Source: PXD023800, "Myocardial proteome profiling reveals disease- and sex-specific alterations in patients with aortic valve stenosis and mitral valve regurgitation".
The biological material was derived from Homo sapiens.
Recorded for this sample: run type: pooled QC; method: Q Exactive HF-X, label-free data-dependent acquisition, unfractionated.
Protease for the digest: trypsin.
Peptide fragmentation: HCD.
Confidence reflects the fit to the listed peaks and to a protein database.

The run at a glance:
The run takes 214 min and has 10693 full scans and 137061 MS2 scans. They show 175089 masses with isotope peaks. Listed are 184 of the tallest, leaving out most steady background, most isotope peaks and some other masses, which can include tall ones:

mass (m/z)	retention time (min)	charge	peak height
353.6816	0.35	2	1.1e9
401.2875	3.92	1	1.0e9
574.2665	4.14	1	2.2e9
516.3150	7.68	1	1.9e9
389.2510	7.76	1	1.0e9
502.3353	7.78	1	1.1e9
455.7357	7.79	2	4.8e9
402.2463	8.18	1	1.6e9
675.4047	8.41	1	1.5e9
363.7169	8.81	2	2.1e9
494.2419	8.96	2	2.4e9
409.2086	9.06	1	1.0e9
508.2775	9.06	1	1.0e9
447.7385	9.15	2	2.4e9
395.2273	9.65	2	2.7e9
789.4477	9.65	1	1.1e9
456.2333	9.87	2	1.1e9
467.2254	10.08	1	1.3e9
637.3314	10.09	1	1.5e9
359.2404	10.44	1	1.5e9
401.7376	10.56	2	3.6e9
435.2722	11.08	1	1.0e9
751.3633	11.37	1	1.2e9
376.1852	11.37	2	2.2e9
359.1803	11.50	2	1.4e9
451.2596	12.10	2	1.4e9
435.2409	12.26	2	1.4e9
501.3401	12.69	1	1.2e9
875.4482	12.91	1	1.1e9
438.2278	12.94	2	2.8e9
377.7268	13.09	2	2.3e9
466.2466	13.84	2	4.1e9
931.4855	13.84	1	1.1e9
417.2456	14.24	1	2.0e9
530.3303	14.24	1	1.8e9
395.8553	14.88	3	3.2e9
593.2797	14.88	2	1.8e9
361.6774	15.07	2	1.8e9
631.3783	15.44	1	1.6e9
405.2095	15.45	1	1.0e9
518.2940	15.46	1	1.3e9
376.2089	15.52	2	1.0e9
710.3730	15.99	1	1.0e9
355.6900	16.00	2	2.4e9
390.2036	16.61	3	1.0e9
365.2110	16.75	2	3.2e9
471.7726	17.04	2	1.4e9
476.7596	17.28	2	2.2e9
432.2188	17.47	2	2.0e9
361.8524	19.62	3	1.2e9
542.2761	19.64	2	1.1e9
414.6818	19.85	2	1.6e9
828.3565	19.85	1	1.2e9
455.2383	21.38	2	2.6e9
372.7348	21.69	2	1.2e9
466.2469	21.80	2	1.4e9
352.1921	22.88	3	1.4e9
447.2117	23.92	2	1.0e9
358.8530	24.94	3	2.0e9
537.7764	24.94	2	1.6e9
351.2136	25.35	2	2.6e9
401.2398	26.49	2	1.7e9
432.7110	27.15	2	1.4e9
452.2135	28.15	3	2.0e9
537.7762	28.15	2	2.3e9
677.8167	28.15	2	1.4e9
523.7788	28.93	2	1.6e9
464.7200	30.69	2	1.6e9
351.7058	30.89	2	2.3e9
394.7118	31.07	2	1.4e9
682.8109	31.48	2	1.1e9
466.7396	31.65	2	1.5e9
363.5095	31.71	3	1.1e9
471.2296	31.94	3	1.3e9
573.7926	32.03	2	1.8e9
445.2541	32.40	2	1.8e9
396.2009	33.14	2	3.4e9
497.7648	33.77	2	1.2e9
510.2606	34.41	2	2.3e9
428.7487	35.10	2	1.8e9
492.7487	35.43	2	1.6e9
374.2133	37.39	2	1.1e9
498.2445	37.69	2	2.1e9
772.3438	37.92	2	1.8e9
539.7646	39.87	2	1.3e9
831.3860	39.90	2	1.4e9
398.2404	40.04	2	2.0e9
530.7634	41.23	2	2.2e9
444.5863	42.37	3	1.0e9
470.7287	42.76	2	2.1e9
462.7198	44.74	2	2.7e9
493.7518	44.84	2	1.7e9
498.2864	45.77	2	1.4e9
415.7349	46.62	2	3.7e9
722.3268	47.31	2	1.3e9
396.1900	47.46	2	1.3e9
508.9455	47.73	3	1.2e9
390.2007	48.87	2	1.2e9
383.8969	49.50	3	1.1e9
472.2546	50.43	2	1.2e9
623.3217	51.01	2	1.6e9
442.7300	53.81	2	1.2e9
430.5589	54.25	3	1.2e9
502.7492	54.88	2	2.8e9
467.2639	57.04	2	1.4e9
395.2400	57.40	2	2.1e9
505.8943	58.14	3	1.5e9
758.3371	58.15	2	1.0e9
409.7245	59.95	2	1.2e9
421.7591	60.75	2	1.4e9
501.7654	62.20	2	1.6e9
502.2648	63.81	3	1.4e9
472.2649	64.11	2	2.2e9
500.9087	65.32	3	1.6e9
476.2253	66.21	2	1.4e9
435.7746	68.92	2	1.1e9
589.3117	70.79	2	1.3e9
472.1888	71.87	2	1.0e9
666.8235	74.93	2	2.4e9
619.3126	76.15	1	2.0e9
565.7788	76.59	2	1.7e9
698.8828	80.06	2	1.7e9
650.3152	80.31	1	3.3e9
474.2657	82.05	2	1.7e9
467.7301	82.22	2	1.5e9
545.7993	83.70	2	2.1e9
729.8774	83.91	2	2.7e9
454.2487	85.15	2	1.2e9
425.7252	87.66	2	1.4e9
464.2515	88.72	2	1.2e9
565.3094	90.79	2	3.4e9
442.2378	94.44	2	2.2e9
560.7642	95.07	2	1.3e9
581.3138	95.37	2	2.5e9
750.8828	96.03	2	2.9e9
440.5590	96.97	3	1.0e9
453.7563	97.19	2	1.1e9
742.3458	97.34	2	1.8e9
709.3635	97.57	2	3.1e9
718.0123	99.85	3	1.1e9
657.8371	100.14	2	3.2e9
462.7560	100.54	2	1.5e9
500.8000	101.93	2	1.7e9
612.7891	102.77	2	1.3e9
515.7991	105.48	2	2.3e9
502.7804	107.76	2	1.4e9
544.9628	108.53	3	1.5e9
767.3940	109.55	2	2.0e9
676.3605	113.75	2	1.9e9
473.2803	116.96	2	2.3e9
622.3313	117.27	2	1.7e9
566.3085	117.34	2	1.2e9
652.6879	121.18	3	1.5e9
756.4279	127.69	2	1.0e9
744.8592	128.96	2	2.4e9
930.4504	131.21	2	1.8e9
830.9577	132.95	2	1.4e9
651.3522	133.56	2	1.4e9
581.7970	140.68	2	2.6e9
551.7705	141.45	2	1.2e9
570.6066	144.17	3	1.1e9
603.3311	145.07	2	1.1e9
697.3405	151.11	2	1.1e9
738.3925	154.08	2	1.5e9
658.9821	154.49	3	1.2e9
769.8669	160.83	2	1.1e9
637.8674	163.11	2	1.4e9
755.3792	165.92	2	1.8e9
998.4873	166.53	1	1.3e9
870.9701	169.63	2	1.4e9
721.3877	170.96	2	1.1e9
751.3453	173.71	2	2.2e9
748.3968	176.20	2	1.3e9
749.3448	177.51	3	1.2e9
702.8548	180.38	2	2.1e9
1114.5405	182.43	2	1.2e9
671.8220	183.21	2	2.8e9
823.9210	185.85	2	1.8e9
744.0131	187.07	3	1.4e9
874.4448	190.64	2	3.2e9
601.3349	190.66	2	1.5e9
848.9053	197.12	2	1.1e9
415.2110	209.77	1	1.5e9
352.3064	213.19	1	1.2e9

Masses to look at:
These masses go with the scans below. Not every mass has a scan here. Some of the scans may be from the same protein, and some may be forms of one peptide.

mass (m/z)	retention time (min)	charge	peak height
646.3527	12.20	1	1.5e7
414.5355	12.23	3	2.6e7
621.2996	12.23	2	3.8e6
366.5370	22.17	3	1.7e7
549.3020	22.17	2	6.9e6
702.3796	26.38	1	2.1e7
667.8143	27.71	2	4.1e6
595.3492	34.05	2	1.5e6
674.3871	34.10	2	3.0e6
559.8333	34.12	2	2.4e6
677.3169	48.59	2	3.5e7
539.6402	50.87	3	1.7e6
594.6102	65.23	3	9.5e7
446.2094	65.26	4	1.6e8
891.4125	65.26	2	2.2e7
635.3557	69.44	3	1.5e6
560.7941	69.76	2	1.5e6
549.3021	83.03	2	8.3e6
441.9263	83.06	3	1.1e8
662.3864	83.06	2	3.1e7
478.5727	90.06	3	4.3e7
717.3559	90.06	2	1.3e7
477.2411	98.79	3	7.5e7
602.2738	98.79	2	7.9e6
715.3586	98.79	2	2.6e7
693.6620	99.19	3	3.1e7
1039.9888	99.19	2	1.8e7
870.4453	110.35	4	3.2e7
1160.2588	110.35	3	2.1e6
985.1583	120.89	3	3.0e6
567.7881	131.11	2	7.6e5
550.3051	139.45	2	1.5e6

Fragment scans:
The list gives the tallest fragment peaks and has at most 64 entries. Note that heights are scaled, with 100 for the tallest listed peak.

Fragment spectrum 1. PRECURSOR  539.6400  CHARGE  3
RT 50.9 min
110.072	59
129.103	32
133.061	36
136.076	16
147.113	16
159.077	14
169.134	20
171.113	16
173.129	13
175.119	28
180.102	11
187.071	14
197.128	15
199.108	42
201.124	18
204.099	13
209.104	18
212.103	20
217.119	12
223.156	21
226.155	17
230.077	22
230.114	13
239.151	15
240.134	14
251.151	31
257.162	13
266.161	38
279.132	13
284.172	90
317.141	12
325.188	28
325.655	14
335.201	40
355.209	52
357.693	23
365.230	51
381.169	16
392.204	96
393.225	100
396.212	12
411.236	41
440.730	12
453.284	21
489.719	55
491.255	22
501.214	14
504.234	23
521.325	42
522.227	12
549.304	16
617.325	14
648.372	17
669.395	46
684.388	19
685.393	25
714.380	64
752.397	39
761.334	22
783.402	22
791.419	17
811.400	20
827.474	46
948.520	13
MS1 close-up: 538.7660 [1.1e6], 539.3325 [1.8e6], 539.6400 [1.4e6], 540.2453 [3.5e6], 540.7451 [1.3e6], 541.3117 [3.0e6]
Ion assignments: 217.119: y2 | 669.395: y6 | 335.201: y6^2 | 159.077: b2 | 230.114: b3 | 752.397: b8 | 948.520: b10 | 199.108: y2-H2O | 685.393: y13-H2O^2 | 212.103: b3-H2O
Shortlist:
* ASAAPKPEPVPVQKPT [75%]
* something unlisted [25%]

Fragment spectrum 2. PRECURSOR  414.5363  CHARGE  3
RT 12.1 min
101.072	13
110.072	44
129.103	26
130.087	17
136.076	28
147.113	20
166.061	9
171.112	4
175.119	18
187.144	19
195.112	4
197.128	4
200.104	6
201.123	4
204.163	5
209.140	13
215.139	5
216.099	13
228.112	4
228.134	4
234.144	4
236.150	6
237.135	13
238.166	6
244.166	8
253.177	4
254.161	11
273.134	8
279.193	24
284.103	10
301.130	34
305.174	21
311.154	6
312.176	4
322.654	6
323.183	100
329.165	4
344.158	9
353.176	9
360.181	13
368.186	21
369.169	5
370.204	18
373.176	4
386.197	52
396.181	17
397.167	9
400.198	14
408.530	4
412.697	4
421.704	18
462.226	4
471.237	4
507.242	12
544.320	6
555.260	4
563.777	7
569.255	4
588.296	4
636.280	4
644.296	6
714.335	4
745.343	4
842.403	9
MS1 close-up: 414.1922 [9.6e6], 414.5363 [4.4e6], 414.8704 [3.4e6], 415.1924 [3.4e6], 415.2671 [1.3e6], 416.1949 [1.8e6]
Ion assignments: 147.113: y1 | 234.144: y2 | 507.242: y5 | 644.296: y6 | 322.654: y6^2 | 745.343: y7 | 373.176: y7^2 | 842.403: y8 | 421.704: y8^2 | 471.237: y9^2 | 360.181: y10^3 | 301.130: b2 | 400.198: b3 | 368.186: b6^2 | 129.103: y1-H2O | 130.087: y1-NH3 | 412.697: y8-H2O^2 | 462.226: y9-H2O^2 | 273.134: a2 | 408.530: precursor-H2O^3 | 110.072: Imm-H | 136.076: Imm-Y
Shortlist:
* YHVPTHSDASK [99%]

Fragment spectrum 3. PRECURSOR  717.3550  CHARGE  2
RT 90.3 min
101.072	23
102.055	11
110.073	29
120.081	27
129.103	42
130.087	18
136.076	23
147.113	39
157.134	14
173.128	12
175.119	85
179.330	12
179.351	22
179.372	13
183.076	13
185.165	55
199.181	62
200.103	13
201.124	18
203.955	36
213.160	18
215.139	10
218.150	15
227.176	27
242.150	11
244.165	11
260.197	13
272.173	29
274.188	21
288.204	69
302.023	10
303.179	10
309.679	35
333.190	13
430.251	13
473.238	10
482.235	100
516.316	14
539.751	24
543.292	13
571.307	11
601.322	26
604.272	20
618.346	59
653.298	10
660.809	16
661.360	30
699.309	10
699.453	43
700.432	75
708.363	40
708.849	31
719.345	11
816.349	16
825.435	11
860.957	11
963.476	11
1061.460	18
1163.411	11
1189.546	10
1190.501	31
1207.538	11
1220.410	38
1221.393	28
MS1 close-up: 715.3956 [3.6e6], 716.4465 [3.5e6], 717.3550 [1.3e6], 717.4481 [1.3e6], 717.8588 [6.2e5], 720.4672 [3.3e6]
Ion assignments: 175.119: y1 | 272.173: y2 | 618.346: y4 | 963.476: y7 | 482.235: y7^2 | 539.751: y8^2 | 1207.538: y9 | 604.272: y9^2 | 660.809: y10^2 | 227.176: b2 | 601.322: y4-NH3 | 473.238: y7-H2O^2 | 1061.460: y8-NH3 | 1190.501: y9-NH3 | 199.181: a2 | 708.849: precursor-NH3^2 | 102.055: Imm-E
Shortlist:
* LIEDTEDW(+3.99)RPR [90%]

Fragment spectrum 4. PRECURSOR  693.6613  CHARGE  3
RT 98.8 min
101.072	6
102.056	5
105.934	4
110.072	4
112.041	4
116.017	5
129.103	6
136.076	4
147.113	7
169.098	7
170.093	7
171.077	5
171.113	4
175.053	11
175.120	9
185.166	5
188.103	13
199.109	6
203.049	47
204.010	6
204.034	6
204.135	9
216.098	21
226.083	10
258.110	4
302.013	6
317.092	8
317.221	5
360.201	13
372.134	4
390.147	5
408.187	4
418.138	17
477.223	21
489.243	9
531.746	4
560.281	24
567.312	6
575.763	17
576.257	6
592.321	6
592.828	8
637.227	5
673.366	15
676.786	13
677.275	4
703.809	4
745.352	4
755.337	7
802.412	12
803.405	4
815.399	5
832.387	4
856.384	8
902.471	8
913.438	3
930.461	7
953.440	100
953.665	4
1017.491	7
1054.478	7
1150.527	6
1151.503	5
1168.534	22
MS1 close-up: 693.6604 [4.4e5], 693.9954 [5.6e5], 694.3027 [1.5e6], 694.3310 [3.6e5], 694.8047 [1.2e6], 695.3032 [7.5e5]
Ion assignments: 175.120: y1 | 360.201: y3 | 489.243: y4 | 560.281: y5 | 673.366: y6 | 802.412: y7 | 930.461: y8 | 1017.491: y9 | 199.109: b2 | 745.352: b7 | 832.387: b8 | 913.438: y8-NH3 | 567.312: b6-H2O | 171.113: a2 | 101.072: Imm-Q | 102.056: Imm-E
Shortlist:
* PTVTSVC(+57.02)SETSQELAEGQR [99%]

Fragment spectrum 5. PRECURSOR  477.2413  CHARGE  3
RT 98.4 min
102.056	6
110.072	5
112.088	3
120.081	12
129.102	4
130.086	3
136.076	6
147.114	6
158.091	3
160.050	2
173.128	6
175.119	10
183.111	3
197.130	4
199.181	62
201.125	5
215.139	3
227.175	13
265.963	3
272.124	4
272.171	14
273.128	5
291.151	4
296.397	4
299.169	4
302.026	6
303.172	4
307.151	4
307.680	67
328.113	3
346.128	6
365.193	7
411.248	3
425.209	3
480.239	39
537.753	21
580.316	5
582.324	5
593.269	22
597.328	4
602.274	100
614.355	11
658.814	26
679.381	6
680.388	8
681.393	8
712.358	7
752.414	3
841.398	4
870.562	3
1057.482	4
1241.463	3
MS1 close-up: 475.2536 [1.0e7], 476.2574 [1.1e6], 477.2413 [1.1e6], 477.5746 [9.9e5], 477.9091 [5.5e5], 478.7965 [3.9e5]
Against scan 3, this peptide measures about 3.99 Da lighter. Shared peaks include scan 3's b2, y1 and y2. Shifted by that mass, divided by the ion's charge: that scan's y4 to 614.355, y7^2 to 480.239, y8^2 to 537.753, y9^2 to 602.274, y10^2 to 658.814.
Ion assignments: 175.119: y1 | 272.171: y2 | 614.355: y4 | 307.680: y4^2 | 365.193: y5^2 | 480.239: y7^2 | 537.753: y8^2 | 602.274: y9^2 | 658.814: y10^2 | 227.175: b2 | 158.091: y1-NH3 | 411.248: y3-NH3 | 597.328: y4-NH3 | 299.169: y4-NH3^2 | 712.358: y5-NH3 | 841.398: y6-NH3 | 1057.482: y8-NH3 | 593.269: y9-H2O^2 | 199.181: a2 | 328.113: internal EDT-H2O | 346.128: internal EDT | 102.056: Imm-E | 112.088: Imm-R-NH3
Shortlist:
* LIEDTEDWRPR [99%]

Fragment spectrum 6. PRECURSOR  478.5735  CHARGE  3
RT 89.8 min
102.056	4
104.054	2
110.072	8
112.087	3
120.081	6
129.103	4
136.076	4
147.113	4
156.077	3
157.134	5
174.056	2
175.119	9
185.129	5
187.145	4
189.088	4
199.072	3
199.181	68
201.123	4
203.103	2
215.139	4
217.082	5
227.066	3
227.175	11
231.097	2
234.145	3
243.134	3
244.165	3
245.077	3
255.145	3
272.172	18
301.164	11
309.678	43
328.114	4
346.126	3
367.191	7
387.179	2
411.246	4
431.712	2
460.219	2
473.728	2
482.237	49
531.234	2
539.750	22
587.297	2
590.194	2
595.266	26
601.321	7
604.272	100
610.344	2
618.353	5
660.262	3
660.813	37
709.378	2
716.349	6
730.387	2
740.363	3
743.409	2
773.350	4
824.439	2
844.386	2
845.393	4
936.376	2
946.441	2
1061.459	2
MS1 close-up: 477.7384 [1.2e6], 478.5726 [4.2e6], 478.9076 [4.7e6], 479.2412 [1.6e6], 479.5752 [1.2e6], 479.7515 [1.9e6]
Same neutral mass as scan 3, in a different charge state. The peaks in common include that scan's b2, y1, y2, y4, y7^2, y8^2, y9^2 and y10^2.
Ion assignments: 175.119: y1 | 272.172: y2 | 618.353: y4 | 309.678: y4^2 | 367.191: y5^2 | 431.712: y6^2 | 482.237: y7^2 | 539.750: y8^2 | 604.272: y9^2 | 660.813: y10^2 | 227.175: b2 | 255.145: y2-NH3 | 411.246: y3-NH3 | 601.321: y4-NH3 | 301.164: y4-NH3^2 | 716.349: y5-NH3 | 845.393: y6-NH3 | 946.441: y7-NH3 | 473.728: y7-NH3^2 | 1061.459: y8-NH3 | 531.234: y8-NH3^2 | 595.266: y9-H2O^2 | 199.181: a2 | 189.088: internal DT-CO | 199.072: internal DT-H2O | 203.103: internal TE-CO | 215.139: internal IE-CO | 217.082: internal DT | 227.066: internal ED-H2O | 231.097: internal TE | 243.134: internal IE | 245.077: internal ED | 328.114: internal EDT-H2O | 346.126: internal EDT | 102.056: Imm-E | 112.087: Imm-R-NH3
Shortlist:
* LIEDTEDW(+3.99)RPR [90%]

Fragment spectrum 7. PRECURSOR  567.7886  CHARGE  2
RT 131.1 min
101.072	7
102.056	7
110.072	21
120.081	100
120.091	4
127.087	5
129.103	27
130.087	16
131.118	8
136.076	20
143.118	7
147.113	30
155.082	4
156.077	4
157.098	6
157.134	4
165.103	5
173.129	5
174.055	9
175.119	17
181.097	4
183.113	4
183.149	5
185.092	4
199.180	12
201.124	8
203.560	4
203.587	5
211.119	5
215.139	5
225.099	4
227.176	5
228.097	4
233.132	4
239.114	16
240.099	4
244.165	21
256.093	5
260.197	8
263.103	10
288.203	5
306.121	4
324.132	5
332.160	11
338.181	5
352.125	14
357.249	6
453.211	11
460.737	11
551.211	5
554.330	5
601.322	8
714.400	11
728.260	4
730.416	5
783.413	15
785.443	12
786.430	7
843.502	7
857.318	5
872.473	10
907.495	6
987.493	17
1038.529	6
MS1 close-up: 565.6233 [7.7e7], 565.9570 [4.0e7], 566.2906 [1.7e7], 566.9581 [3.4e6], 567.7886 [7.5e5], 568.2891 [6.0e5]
Ion assignments: 147.113: y1 | 244.165: y2 | 357.249: y3 | 601.322: y5 | 714.400: y6 | 785.443: y7 | 872.473: y8 | 987.493: y9 | 263.103: b2 | 129.103: y1-H2O | 130.087: y1-NH3 | 102.056: Imm-E | 120.081: Imm-F
Shortlist:
* FDSALEDLPK [99%]

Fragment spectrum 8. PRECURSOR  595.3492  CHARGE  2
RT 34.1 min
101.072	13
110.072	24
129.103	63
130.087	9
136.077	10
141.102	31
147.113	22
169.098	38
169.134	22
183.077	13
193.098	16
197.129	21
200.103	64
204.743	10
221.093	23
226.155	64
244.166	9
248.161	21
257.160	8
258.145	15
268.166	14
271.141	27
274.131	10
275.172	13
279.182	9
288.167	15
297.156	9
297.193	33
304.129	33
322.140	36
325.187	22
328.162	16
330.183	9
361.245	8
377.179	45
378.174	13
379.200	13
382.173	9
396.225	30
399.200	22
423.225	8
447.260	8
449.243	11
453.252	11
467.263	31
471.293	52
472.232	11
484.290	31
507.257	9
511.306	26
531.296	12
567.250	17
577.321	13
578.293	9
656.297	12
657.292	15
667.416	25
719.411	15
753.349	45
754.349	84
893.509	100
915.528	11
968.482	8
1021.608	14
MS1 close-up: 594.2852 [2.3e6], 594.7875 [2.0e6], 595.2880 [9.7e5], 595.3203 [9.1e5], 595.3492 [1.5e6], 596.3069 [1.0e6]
Ion assignments: 147.113: y1 | 275.172: y2 | 471.293: y4 | 667.416: y6 | 893.509: y8 | 447.260: y8^2 | 1021.608: y9 | 511.306: y9^2 | 169.098: b2 | 297.193: b3 | 719.411: b7 | 915.528: b9 | 129.103: y1-H2O | 130.087: y1-NH3 | 257.160: y2-H2O | 258.145: y2-NH3 | 279.182: b3-H2O | 141.102: a2 | 325.187: internal PVQ | 423.225: internal PEPV | 101.072: Imm-Q
Shortlist:
* APKPEPVPVQK [99%]

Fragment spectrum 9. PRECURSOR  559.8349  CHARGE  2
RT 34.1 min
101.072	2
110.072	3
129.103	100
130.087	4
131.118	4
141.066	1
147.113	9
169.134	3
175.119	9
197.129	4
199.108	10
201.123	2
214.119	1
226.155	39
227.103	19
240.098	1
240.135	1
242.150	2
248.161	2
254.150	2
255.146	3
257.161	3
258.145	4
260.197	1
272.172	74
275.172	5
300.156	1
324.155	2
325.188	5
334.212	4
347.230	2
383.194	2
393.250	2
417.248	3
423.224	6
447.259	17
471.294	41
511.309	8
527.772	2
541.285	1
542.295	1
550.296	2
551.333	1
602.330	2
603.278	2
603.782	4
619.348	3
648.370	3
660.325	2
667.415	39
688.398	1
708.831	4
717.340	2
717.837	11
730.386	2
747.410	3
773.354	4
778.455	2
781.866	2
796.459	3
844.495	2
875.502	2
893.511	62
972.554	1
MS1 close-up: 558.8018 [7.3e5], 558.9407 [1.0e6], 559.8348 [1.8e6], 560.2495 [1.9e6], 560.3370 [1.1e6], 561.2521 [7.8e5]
Against scan 8, this peptide measures about 71.03 Da lighter. Shared peaks include that scan's y1, y2, y4, y6, y8, y8^2 and y9^2. Moved by the same mass: that scan's b7 to 648.370 (b6 here), b9 to 844.495 (b8 here).
Ion assignments: 147.113: y1 | 275.172: y2 | 471.294: y4 | 667.415: y6 | 334.212: y6^2 | 796.459: y7 | 893.511: y8 | 447.259: y8^2 | 511.309: y9^2 | 226.155: b2 | 648.370: b6 | 844.495: b8 | 972.554: b9 | 129.103: y1-H2O | 130.087: y1-NH3 | 257.161: y2-H2O | 258.145: y2-NH3 | 778.455: y7-H2O | 875.502: y8-H2O | 169.134: internal PV-CO | 197.129: internal PV | 199.108: internal PE-CO | 227.103: internal PE | 324.155: internal PEP | 325.188: internal PVQ | 393.250: internal PVPV | 423.224: internal PEPV | 619.348: internal PEPVPV | 101.072: Imm-Q
Shortlist:
* PKPEPVPVQK [99%]

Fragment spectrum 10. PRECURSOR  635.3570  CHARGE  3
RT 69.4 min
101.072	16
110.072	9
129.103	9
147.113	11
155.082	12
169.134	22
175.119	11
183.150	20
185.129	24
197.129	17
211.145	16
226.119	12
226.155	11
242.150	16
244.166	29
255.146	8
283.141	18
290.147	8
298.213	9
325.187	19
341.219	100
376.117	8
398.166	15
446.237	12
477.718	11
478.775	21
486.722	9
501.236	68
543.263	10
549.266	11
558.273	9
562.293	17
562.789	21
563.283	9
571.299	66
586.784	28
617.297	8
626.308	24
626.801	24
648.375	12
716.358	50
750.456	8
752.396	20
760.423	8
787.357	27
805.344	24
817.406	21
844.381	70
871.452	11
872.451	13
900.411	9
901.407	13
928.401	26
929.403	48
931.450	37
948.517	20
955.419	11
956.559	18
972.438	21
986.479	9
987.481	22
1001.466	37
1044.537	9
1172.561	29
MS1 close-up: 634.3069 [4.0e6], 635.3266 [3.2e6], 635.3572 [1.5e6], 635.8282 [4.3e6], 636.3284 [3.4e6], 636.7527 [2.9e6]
Ion assignments: 760.423: y7 | 478.775: y9^2 | 752.396: b8 | 948.517: b10 | 283.141: b4-H2O | 101.072: Imm-Q
Shortlist:
* ASAAPKPEPVPVQKPTVTS [50%]
* something unlisted [50%]

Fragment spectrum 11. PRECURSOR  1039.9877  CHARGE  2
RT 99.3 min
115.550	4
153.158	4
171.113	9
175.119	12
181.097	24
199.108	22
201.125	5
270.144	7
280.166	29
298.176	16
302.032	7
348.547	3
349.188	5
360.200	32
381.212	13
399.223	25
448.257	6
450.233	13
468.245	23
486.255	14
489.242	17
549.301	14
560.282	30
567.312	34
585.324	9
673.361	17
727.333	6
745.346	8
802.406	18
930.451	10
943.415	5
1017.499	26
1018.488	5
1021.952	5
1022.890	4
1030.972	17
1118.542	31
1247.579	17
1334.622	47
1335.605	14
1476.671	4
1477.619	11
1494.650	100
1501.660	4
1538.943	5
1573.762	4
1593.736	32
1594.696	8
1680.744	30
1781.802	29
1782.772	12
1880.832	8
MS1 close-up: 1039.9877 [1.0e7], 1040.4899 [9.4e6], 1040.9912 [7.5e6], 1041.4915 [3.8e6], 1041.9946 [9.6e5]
Same neutral mass as scan 4, in a different charge state and at about the same time. Shared peaks include scan 4's y1, y3, y4, y5, y6, y7, y8 and y9.
Ion assignments: 175.119: y1 | 360.200: y3 | 489.242: y4 | 560.282: y5 | 673.361: y6 | 802.406: y7 | 930.451: y8 | 1017.499: y9 | 1118.542: y10 | 1247.579: y11 | 1334.622: y12 | 1494.650: y13 | 1593.736: y14 | 1680.744: y15 | 1781.802: y16 | 199.108: b2 | 298.176: b3 | 399.223: b4 | 486.255: b5 | 585.324: b6 | 745.346: b7 | 1477.619: y13-NH3 | 181.097: b2-H2O | 280.166: b3-H2O | 381.212: b4-H2O | 468.245: b5-H2O | 567.312: b6-H2O | 727.333: b7-H2O | 943.415: b9-H2O | 171.113: a2 | 1030.972: precursor-H2O^2 | 201.125: internal TV
Shortlist:
* PTVTSVC(+57.02)SETSQELAEGQR [99%]

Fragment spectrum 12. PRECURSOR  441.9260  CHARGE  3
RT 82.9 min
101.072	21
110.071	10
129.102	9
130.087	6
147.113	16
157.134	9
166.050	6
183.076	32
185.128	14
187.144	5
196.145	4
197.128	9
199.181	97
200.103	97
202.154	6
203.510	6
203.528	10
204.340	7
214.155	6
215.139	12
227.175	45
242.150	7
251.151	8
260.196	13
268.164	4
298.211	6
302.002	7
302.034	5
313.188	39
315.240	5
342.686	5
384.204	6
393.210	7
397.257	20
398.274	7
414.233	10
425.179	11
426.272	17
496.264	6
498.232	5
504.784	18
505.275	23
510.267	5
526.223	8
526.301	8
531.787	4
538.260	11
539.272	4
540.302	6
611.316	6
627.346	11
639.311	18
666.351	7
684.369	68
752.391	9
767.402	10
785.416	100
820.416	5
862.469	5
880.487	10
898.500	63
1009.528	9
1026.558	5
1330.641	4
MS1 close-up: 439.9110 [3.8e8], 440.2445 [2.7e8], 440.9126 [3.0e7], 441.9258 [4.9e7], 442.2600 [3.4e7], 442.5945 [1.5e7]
Ion assignments: 147.113: y1 | 260.196: y2 | 397.257: y3 | 526.301: y4 | 627.346: y5 | 684.369: y6 | 342.686: y6^2 | 785.416: y7 | 393.210: y7^2 | 898.500: y8 | 1026.558: y9 | 227.175: b2 | 298.211: b3 | 426.272: b4 | 129.102: y1-H2O | 130.087: y1-NH3 | 666.351: y6-H2O | 767.402: y7-H2O | 384.204: y7-H2O^2 | 880.487: y8-H2O | 1009.528: y9-NH3 | 504.784: y9-H2O^2 | 505.275: y9-NH3^2 | 540.302: y10-H2O^2 | 199.181: a2 | 398.274: a4 | 157.134: internal LA-CO | 185.128: internal LA | 187.144: internal IT-CO | 197.128: internal IT-H2O | 200.103: internal AQ | 214.155: internal QI-CO | 215.139: internal IT | 242.150: internal QI | 251.151: internal HL | 313.188: internal LAQ | 414.233: internal AQIT | 425.179: internal GTEH | 101.072: Imm-Q | 110.071: Imm-H
Shortlist:
* ILAQITGTEHLK [99%]

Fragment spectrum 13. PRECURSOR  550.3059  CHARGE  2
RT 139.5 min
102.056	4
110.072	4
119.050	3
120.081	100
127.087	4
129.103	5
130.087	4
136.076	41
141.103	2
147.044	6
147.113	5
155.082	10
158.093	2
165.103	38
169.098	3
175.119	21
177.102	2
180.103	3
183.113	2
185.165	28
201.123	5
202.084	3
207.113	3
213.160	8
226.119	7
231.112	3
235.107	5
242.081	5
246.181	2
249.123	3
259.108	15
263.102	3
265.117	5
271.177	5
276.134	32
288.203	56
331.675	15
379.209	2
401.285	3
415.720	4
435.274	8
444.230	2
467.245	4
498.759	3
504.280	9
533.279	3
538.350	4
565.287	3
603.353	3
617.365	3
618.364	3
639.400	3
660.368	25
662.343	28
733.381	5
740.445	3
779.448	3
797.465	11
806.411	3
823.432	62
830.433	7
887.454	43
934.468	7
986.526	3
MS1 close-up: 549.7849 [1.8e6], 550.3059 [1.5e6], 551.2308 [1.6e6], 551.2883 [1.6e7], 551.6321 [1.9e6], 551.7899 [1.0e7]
Ion assignments: 175.119: y1 | 379.209: y3 | 565.287: y4 | 662.343: y5 | 331.675: y5^2 | 733.381: y6 | 830.433: y7 | 415.720: y7^2 | 887.454: y8 | 444.230: y8^2 | 986.526: y9 | 213.160: b2 | 158.093: y1-NH3 | 185.165: a2 | 226.119: internal GPA | 120.081: Imm-F
Shortlist:
* LVGPAPWGFR [99%]

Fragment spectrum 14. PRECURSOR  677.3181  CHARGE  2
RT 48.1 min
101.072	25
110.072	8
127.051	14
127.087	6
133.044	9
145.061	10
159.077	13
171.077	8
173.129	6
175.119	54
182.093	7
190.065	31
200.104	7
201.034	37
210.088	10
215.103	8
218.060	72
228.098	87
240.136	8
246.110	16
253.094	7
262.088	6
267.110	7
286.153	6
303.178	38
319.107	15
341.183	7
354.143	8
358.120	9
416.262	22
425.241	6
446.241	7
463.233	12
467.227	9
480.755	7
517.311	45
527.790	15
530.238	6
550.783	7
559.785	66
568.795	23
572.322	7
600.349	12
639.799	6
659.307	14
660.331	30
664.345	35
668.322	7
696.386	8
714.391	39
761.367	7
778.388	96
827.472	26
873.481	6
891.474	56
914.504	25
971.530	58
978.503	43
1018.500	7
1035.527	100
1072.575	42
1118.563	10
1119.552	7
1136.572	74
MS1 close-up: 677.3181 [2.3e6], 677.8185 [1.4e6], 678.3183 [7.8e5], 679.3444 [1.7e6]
Ion assignments: 175.119: y1 | 303.178: y2 | 416.262: y3 | 517.311: y4 | 664.345: y5 | 778.388: y6 | 891.474: y7 | 446.241: y7^2 | 978.503: y8 | 1035.527: y9 | 1136.572: y10 | 568.795: y10^2 | 218.060: b2 | 319.107: b3 | 286.153: y2-NH3 | 600.349: y5-CH4SO | 714.391: y6-CH4SO | 761.367: y6-NH3 | 827.472: y7-CH4SO | 914.504: y8-CH4SO | 480.755: y8-H2O^2 | 971.530: y9-CH4SO | 1018.500: y9-NH3 | 1072.575: y10-CH4SO | 1118.563: y10-H2O | 1119.552: y10-NH3 | 559.785: y10-H2O^2 | 639.799: y11-H2O^2 | 358.120: b4-H2O | 190.065: a2 | 127.051: internal GS-H2O | 145.061: internal GS | 159.077: internal TG | 228.098: internal TGS-H2O | 246.110: internal TGS | 101.072: Imm-Q | 133.044: Imm-C(cam)
Shortlist:
* GC(+57.02)TGSLNM(+15.99)TLQR [99%]

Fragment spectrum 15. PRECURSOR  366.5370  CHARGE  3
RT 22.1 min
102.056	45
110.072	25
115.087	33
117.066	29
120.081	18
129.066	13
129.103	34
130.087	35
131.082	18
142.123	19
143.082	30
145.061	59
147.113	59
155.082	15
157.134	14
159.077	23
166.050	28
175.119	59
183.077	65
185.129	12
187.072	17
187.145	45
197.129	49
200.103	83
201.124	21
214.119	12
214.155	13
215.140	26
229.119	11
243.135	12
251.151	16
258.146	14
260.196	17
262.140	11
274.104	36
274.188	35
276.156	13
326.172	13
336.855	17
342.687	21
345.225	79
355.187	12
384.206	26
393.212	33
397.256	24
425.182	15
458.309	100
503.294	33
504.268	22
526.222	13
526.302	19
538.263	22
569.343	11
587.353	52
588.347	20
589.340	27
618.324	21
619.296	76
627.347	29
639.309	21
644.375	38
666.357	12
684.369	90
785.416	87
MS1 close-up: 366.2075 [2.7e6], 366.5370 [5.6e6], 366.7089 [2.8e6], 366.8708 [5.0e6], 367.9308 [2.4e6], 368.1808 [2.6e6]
Relative to scan 12, the neutral mass is about 226.17 Da lighter. The peaks in common include that scan's y2, y3, y4, y5, y6, y6^2, y7 and y7^2. Shifted by that mass: scan 12's b4 to 200.103 (b2 here).
Ion assignments: 147.113: y1 | 260.196: y2 | 397.256: y3 | 526.302: y4 | 627.347: y5 | 684.369: y6 | 342.687: y6^2 | 785.416: y7 | 393.212: y7^2 | 200.103: b2 | 129.103: y1-H2O | 130.087: y1-NH3 | 666.357: y6-H2O | 384.206: y7-H2O^2 | 183.077: b2-NH3 | 102.056: Imm-E | 110.072: Imm-H
Shortlist:
* AQITGTEHLK [99%]

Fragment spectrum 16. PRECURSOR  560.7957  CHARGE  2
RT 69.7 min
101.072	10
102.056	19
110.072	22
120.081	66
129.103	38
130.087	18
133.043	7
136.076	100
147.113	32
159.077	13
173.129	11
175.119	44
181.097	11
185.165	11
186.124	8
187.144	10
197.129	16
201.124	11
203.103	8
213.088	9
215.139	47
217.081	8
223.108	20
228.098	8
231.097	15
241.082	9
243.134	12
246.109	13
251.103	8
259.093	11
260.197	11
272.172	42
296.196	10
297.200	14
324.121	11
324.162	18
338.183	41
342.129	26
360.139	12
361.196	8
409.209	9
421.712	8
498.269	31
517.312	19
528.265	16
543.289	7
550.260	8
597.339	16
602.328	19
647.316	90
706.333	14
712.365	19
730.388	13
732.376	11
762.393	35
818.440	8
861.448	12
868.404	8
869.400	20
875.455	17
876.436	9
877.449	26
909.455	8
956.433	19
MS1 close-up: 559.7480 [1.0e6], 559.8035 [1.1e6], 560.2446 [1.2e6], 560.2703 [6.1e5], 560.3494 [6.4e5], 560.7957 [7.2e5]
Ion assignments: 175.119: y1 | 517.312: y4 | 762.393: y6 | 159.077: b2 | 246.109: b3 | 228.098: b3-H2O | 101.072: Imm-Q
Shortlist:
* TGSLNMTLQR [75%]
* something unlisted [25%]

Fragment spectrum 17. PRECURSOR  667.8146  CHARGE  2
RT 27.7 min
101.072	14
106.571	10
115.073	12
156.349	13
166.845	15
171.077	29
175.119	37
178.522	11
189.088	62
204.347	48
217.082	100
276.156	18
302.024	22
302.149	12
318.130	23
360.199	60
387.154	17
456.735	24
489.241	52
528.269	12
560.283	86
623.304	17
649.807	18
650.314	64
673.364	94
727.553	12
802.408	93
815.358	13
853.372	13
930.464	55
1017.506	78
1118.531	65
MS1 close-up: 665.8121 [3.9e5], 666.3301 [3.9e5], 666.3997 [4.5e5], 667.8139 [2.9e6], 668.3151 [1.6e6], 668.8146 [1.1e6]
Against scan 11, this peptide measures about 744.35 Da lighter. The peaks in common include that scan's y1, y3, y4, y5, y6, y7, y8 and y9.
Ion assignments: 175.119: y1 | 360.199: y3 | 489.241: y4 | 560.283: y5 | 673.364: y6 | 802.408: y7 | 930.464: y8 | 1017.506: y9 | 217.082: b2 | 318.130: b3 | 456.735: y8-H2O^2 | 387.154: b4-H2O | 189.088: a2 | 101.072: Imm-Q
Shortlist:
* SETSQELAEGQR [99%]

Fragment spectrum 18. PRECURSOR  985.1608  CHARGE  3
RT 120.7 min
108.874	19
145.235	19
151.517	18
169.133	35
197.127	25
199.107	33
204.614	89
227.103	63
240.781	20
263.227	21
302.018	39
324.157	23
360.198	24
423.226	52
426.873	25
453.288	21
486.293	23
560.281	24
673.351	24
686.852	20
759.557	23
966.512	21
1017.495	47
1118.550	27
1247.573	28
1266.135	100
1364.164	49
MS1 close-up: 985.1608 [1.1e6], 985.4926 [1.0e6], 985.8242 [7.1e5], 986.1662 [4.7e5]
Against scan 4, the neutral mass is about 874.50 Da heavier. Shared peaks include that scan's y3, y5, y6 and y9.
Ion assignments: 360.198: y3 | 560.281: y5 | 673.351: y6 | 1017.495: y9 | 1118.550: y10 | 1247.573: y11 | 1266.135: y23^2 | 1364.164: y25^2 | 227.103: b2 | 324.157: b3 | 423.226: b4 | 199.107: a2 | 169.133: internal PV-CO | 197.127: internal PV
Shortlist:
* PEPVPVQKPTVTSVC(+57.02)SETSQELAEGQR [90%]

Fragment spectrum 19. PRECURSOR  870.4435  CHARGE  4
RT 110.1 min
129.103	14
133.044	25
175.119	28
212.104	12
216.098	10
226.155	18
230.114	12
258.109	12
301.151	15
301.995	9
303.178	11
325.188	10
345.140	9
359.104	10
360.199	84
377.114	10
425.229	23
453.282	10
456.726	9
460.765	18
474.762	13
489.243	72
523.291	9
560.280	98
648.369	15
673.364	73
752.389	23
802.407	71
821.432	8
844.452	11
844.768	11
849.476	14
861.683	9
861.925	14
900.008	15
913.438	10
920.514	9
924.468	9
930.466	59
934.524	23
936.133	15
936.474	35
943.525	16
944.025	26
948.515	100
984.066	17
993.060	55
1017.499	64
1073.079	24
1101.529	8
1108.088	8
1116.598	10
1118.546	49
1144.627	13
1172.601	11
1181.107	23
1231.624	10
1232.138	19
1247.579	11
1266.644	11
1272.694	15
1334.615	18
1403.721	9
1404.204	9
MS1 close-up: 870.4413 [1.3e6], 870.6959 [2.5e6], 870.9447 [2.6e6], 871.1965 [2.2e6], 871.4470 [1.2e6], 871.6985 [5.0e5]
Compared with scan 18, the neutral mass is about 525.28 Da heavier. Shared peaks include scan 18's y3, y5, y6, y9, y10 and y11. Shifted by that mass: that scan's b2 to 752.389 (b8 here), b4 to 948.515 (b10 here).
Ion assignments: 175.119: y1 | 303.178: y2 | 360.199: y3 | 489.243: y4 | 560.280: y5 | 673.364: y6 | 802.407: y7 | 930.466: y8 | 1017.499: y9 | 1118.546: y10 | 1247.579: y11 | 1334.615: y12 | 230.114: b3 | 301.151: b4 | 752.389: b8 | 425.229: b9^2 | 948.515: b10 | 474.762: b10^2 | 523.291: b11^2 | 1144.627: b12 | 1272.694: b13 | 849.476: b17^2 | 900.008: b18^2 | 943.525: b19^2 | 993.060: b20^2 | 1073.079: b21^2 | 1116.598: b22^2 | 1181.107: b23^2 | 1231.624: b24^2 | 821.432: b24^3 | 936.133: b27^3 | 913.438: y8-NH3 | 456.726: y8-H2O^2 | 1101.529: y10-NH3 | 212.104: b3-H2O | 934.524: b19-H2O^2 | 1108.088: b22-NH3^2 | 1172.601: b23-NH3^2 | 1266.644: b25-NH3^2 | 216.098: internal SQ | 226.155: internal PK | 258.109: internal QE | 325.188: internal PVQ | 345.140: internal SQE | 359.104: internal C(+57.02)SE-H2O | 377.114: internal C(+57.02)SE | 453.282: internal PVQK | 648.369: internal PKPEPV | 133.044: Imm-C(cam) | 936.474: b27^3 M+1 | 944.025: b19^2 M+1
Shortlist:
* ASAAPKPEPVPVQKPTVTSVC(+57.02)SETSQELAEGQR [99%]

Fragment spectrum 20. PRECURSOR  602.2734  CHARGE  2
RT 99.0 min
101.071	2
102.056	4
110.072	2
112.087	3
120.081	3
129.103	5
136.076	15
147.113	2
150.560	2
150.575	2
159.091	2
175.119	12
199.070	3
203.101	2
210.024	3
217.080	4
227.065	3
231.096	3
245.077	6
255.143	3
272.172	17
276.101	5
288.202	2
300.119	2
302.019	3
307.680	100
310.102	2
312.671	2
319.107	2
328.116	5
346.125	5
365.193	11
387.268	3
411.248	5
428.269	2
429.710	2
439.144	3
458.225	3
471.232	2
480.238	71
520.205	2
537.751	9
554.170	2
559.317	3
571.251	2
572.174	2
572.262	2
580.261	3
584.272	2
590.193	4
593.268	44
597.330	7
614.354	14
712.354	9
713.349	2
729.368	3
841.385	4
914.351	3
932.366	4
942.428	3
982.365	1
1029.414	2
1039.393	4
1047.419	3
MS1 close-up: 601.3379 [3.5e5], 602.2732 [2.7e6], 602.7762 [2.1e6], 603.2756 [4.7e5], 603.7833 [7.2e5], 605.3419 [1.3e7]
Relative to scan 5, this peptide measures about 226.17 Da lighter. The two peak together, so the shorter may have broken off the longer in the ion source. Shared peaks include that scan's y1, y2, y4, y4^2, y5^2, y7^2 and y8^2.
Ion assignments: 175.119: y1 | 272.172: y2 | 428.269: y3 | 614.354: y4 | 307.680: y4^2 | 729.368: y5 | 365.193: y5^2 | 429.710: y6^2 | 480.238: y7^2 | 537.751: y8^2 | 245.077: b2 | 346.125: b3 | 590.193: b5 | 932.366: b7 | 1029.414: b8 | 255.143: y2-NH3 | 411.248: y3-NH3 | 597.330: y4-NH3 | 712.354: y5-NH3 | 841.385: y6-NH3 | 942.428: y7-NH3 | 471.232: y7-H2O^2 | 227.065: b2-H2O | 328.116: b3-H2O | 572.174: b5-H2O | 914.351: b7-H2O | 102.056: a1 | 217.080: a2 | 593.268: precursor-H2O^2 | 203.101: internal TE-CO | 231.096: internal TE | 112.087: Imm-R-NH3 | 159.091: Imm-W
Shortlist:
* EDTEDWRPR [99%]

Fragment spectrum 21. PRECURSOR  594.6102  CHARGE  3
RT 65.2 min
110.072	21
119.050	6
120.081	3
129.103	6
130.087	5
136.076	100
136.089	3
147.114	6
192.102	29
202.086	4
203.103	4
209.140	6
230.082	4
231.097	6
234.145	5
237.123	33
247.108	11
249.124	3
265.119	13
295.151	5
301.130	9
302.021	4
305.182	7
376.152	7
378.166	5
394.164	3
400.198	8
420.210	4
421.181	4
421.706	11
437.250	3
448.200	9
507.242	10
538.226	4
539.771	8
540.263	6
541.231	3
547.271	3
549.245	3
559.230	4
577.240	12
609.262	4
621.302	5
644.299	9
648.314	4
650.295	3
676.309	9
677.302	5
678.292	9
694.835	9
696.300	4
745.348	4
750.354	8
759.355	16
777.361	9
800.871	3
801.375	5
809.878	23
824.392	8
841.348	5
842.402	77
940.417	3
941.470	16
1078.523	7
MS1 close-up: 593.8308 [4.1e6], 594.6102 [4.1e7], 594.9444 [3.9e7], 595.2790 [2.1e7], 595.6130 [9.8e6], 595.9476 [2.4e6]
Relative to scan 2, the neutral mass is about 540.22 Da heavier. Shared peaks include scan 2's y1, y2, y5, y6, y7, y8 and y8^2. Moved by the same mass: scan 2's b2 to 841.348 (b6 here), b3 to 940.417 (b7 here).
Ion assignments: 147.114: y1 | 234.145: y2 | 305.182: y3 | 420.210: y4 | 507.242: y5 | 644.299: y6 | 745.348: y7 | 842.402: y8 | 421.706: y8^2 | 941.470: y9 | 1078.523: y10 | 539.771: y10^2 | 621.302: y11^2 | 694.835: y12^2 | 759.355: y13^2 | 809.878: y14^2 | 265.119: b2 | 394.164: b3 | 541.231: b4 | 841.348: b6 | 421.181: b6^2 | 940.417: b7 | 129.103: y1-H2O | 130.087: y1-NH3 | 824.392: y8-H2O | 750.354: y13-H2O^2 | 800.871: y14-H2O^2 | 801.375: y14-NH3^2 | 247.108: b2-H2O | 376.152: b3-H2O | 237.123: a2 | 203.103: internal TE-CO | 231.097: internal TE | 301.130: internal YH | 378.166: internal TEF | 400.198: internal YHV | 448.200: internal FYH | 538.226: internal PTHSD | 547.271: internal FYHV | 577.240: internal EFYH | 609.262: internal PTHSDA | 110.072: Imm-H | 120.081: Imm-F | 136.076: Imm-Y
Shortlist:
* YTEFYHVPTHSDASK [99%]

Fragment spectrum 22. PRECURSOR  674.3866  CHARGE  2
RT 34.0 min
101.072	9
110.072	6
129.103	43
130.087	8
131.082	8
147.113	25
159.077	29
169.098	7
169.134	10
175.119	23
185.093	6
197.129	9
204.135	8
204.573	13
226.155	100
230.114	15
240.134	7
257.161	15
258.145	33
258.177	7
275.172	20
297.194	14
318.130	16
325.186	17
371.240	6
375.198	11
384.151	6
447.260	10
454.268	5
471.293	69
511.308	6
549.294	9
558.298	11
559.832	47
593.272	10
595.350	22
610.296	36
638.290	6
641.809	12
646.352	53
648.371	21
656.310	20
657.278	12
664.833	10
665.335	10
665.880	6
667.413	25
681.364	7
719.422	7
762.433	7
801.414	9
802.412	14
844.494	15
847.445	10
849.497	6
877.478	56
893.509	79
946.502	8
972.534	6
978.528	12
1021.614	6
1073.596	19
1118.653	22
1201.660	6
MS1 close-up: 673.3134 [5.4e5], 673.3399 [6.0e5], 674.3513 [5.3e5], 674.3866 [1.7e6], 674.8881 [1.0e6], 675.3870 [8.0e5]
Relative to scan 8, this peptide measures about 158.07 Da heavier. The peaks in common include that scan's y1, y2, y4, y6, y8, y8^2, y9 and y9^2. Moved by the same mass: scan 8's b7 to 877.478 (b9 here), b9 to 1073.596 (b11 here).
Ion assignments: 147.113: y1 | 275.172: y2 | 471.293: y4 | 667.413: y6 | 893.509: y8 | 447.260: y8^2 | 1021.614: y9 | 511.308: y9^2 | 1118.653: y10 | 559.832: y10^2 | 595.350: y11^2 | 159.077: b2 | 230.114: b3 | 681.364: b7 | 877.478: b9 | 1073.596: b11 | 1201.660: b12 | 129.103: y1-H2O | 130.087: y1-NH3 | 257.161: y2-H2O | 258.145: y2-NH3 | 454.268: y4-NH3 | 131.082: a2 | 665.880: precursor-NH3^2 | 169.098: internal AP | 169.134: internal PV-CO | 197.129: internal PV | 226.155: internal PK | 240.134: internal AAP | 297.194: internal APK | 325.186: internal PVQ | 648.371: internal PKPEPV | 101.072: Imm-Q
Shortlist:
* SAAPKPEPVPVQK [99%]

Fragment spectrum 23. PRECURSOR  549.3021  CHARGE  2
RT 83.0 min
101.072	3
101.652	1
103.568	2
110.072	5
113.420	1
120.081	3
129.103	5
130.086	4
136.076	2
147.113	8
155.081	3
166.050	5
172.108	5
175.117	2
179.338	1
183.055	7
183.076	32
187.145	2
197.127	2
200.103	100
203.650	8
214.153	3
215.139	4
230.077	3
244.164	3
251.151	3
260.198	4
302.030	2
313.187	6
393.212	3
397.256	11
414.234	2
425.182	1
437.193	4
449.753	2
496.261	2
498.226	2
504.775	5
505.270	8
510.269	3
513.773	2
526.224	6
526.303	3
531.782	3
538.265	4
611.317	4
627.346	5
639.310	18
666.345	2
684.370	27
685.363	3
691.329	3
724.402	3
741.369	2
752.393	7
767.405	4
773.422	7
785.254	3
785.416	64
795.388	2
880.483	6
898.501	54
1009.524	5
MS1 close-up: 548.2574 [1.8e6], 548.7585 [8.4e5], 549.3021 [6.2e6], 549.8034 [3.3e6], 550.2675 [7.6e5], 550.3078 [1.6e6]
Same neutral mass as scan 15, in a different charge state, but 61 min later. Shared peaks include scan 15's y1, y2, y3, y4, y5, y6, y7 and y7^2.
Ion assignments: 147.113: y1 | 260.198: y2 | 397.256: y3 | 526.303: y4 | 627.346: y5 | 684.370: y6 | 785.416: y7 | 393.212: y7^2 | 898.501: y8 | 449.753: y8^2 | 200.103: b2 | 313.187: b3 | 414.234: b4 | 129.103: y1-H2O | 130.086: y1-NH3 | 767.405: y7-H2O | 880.483: y8-H2O | 1009.524: y9-NH3 | 504.775: y9-H2O^2 | 505.270: y9-NH3^2 | 183.076: b2-NH3 | 172.108: a2 | 187.145: internal IT-CO | 197.127: internal IT-H2O | 215.139: internal IT | 251.151: internal HL | 425.182: internal GTEH | 101.072: Imm-Q | 110.072: Imm-H
Shortlist:
* AQITGTEHLK [99%]

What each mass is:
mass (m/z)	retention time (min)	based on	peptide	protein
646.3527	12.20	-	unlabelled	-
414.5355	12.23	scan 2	YHVPTHSDASK	PDLIM5 (or a close relative)
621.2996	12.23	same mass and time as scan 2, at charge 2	YHVPTHSDASK	PDLIM5 (or a close relative)
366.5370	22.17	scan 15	AQITGTEHLK	PDLIM5 (or a close relative)
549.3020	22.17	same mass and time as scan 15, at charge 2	AQITGTEHLK	PDLIM5 (or a close relative)
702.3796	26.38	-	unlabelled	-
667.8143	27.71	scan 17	SETSQELAEGQR	PDLIM5 (or a close relative)
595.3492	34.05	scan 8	APKPEPVPVQK	PDLIM5 (or a close relative)
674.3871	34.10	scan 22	SAAPKPEPVPVQK	PDLIM5 (or a close relative)
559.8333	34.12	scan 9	PKPEPVPVQK	PDLIM5 (or a close relative)
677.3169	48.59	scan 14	GC(+57.02)TGSLNM(+15.99)TLQR	PDLIM5 (or a close relative)
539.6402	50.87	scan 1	ASAAPKPEPVPVQKPT (uncertain)	PDLIM5 (or a close relative), if the peptide is right
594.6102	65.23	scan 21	YTEFYHVPTHSDASK	PDLIM5 (or a close relative)
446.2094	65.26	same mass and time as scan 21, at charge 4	YTEFYHVPTHSDASK	PDLIM5 (or a close relative)
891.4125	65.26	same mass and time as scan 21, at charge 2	YTEFYHVPTHSDASK	PDLIM5 (or a close relative)
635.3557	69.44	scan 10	ASAAPKPEPVPVQKPTVTS (uncertain)	PDLIM5 (or a close relative), if the peptide is right
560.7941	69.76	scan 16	TGSLNMTLQR (uncertain)	PDLIM5 (or a close relative), if the peptide is right
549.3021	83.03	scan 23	AQITGTEHLK	PDLIM5 (or a close relative)
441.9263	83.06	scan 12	ILAQITGTEHLK	PDLIM5 (or a close relative)
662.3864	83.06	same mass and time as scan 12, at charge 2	ILAQITGTEHLK	PDLIM5 (or a close relative)
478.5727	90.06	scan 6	LIEDTEDW(+3.99)RPR	PDLIM5 (or a close relative)
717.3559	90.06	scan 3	LIEDTEDW(+3.99)RPR	PDLIM5 (or a close relative)
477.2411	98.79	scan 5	LIEDTEDWRPR	PDLIM5 (or a close relative)
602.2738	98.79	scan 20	EDTEDWRPR	PDLIM5 (or a close relative)
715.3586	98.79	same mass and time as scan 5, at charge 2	LIEDTEDWRPR	PDLIM5 (or a close relative)
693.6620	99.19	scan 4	PTVTSVC(+57.02)SETSQELAEGQR	PDLIM5 (or a close relative)
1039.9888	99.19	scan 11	PTVTSVC(+57.02)SETSQELAEGQR	PDLIM5 (or a close relative)
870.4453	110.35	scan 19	ASAAPKPEPVPVQKPTVTSVC(+57.02)SETSQELAEGQR	PDLIM5 (or a close relative)
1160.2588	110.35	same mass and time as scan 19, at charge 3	ASAAPKPEPVPVQKPTVTSVC(+57.02)SETSQELAEGQR	PDLIM5 (or a close relative)
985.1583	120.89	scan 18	PEPVPVQKPTVTSVC(+57.02)SETSQELAEGQR	PDLIM5 (or a close relative)
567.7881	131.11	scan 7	FDSALEDLPK	PDLIM5
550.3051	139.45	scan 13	LVGPAPWGFR	PDLIM5 (or a close relative)

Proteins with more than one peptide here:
- Scans 2, 3, 4, 5, 6, 7, 8, 9, 11, 12, 13, 14, 15, 17, 18, 19, 20, 21, 22 and 23: 16 peptides of Isoform 6 of PDZ and LIM domain protein 5 (PDLIM5, Q96HC4-6). These scans cover residues 8-17, 72-116, 144-158, 161-171, 182-193 and 205-214 of its 625 residues. 15 of the peptides could also come from a close relative. Scans 1, 10 and 16 may belong here too.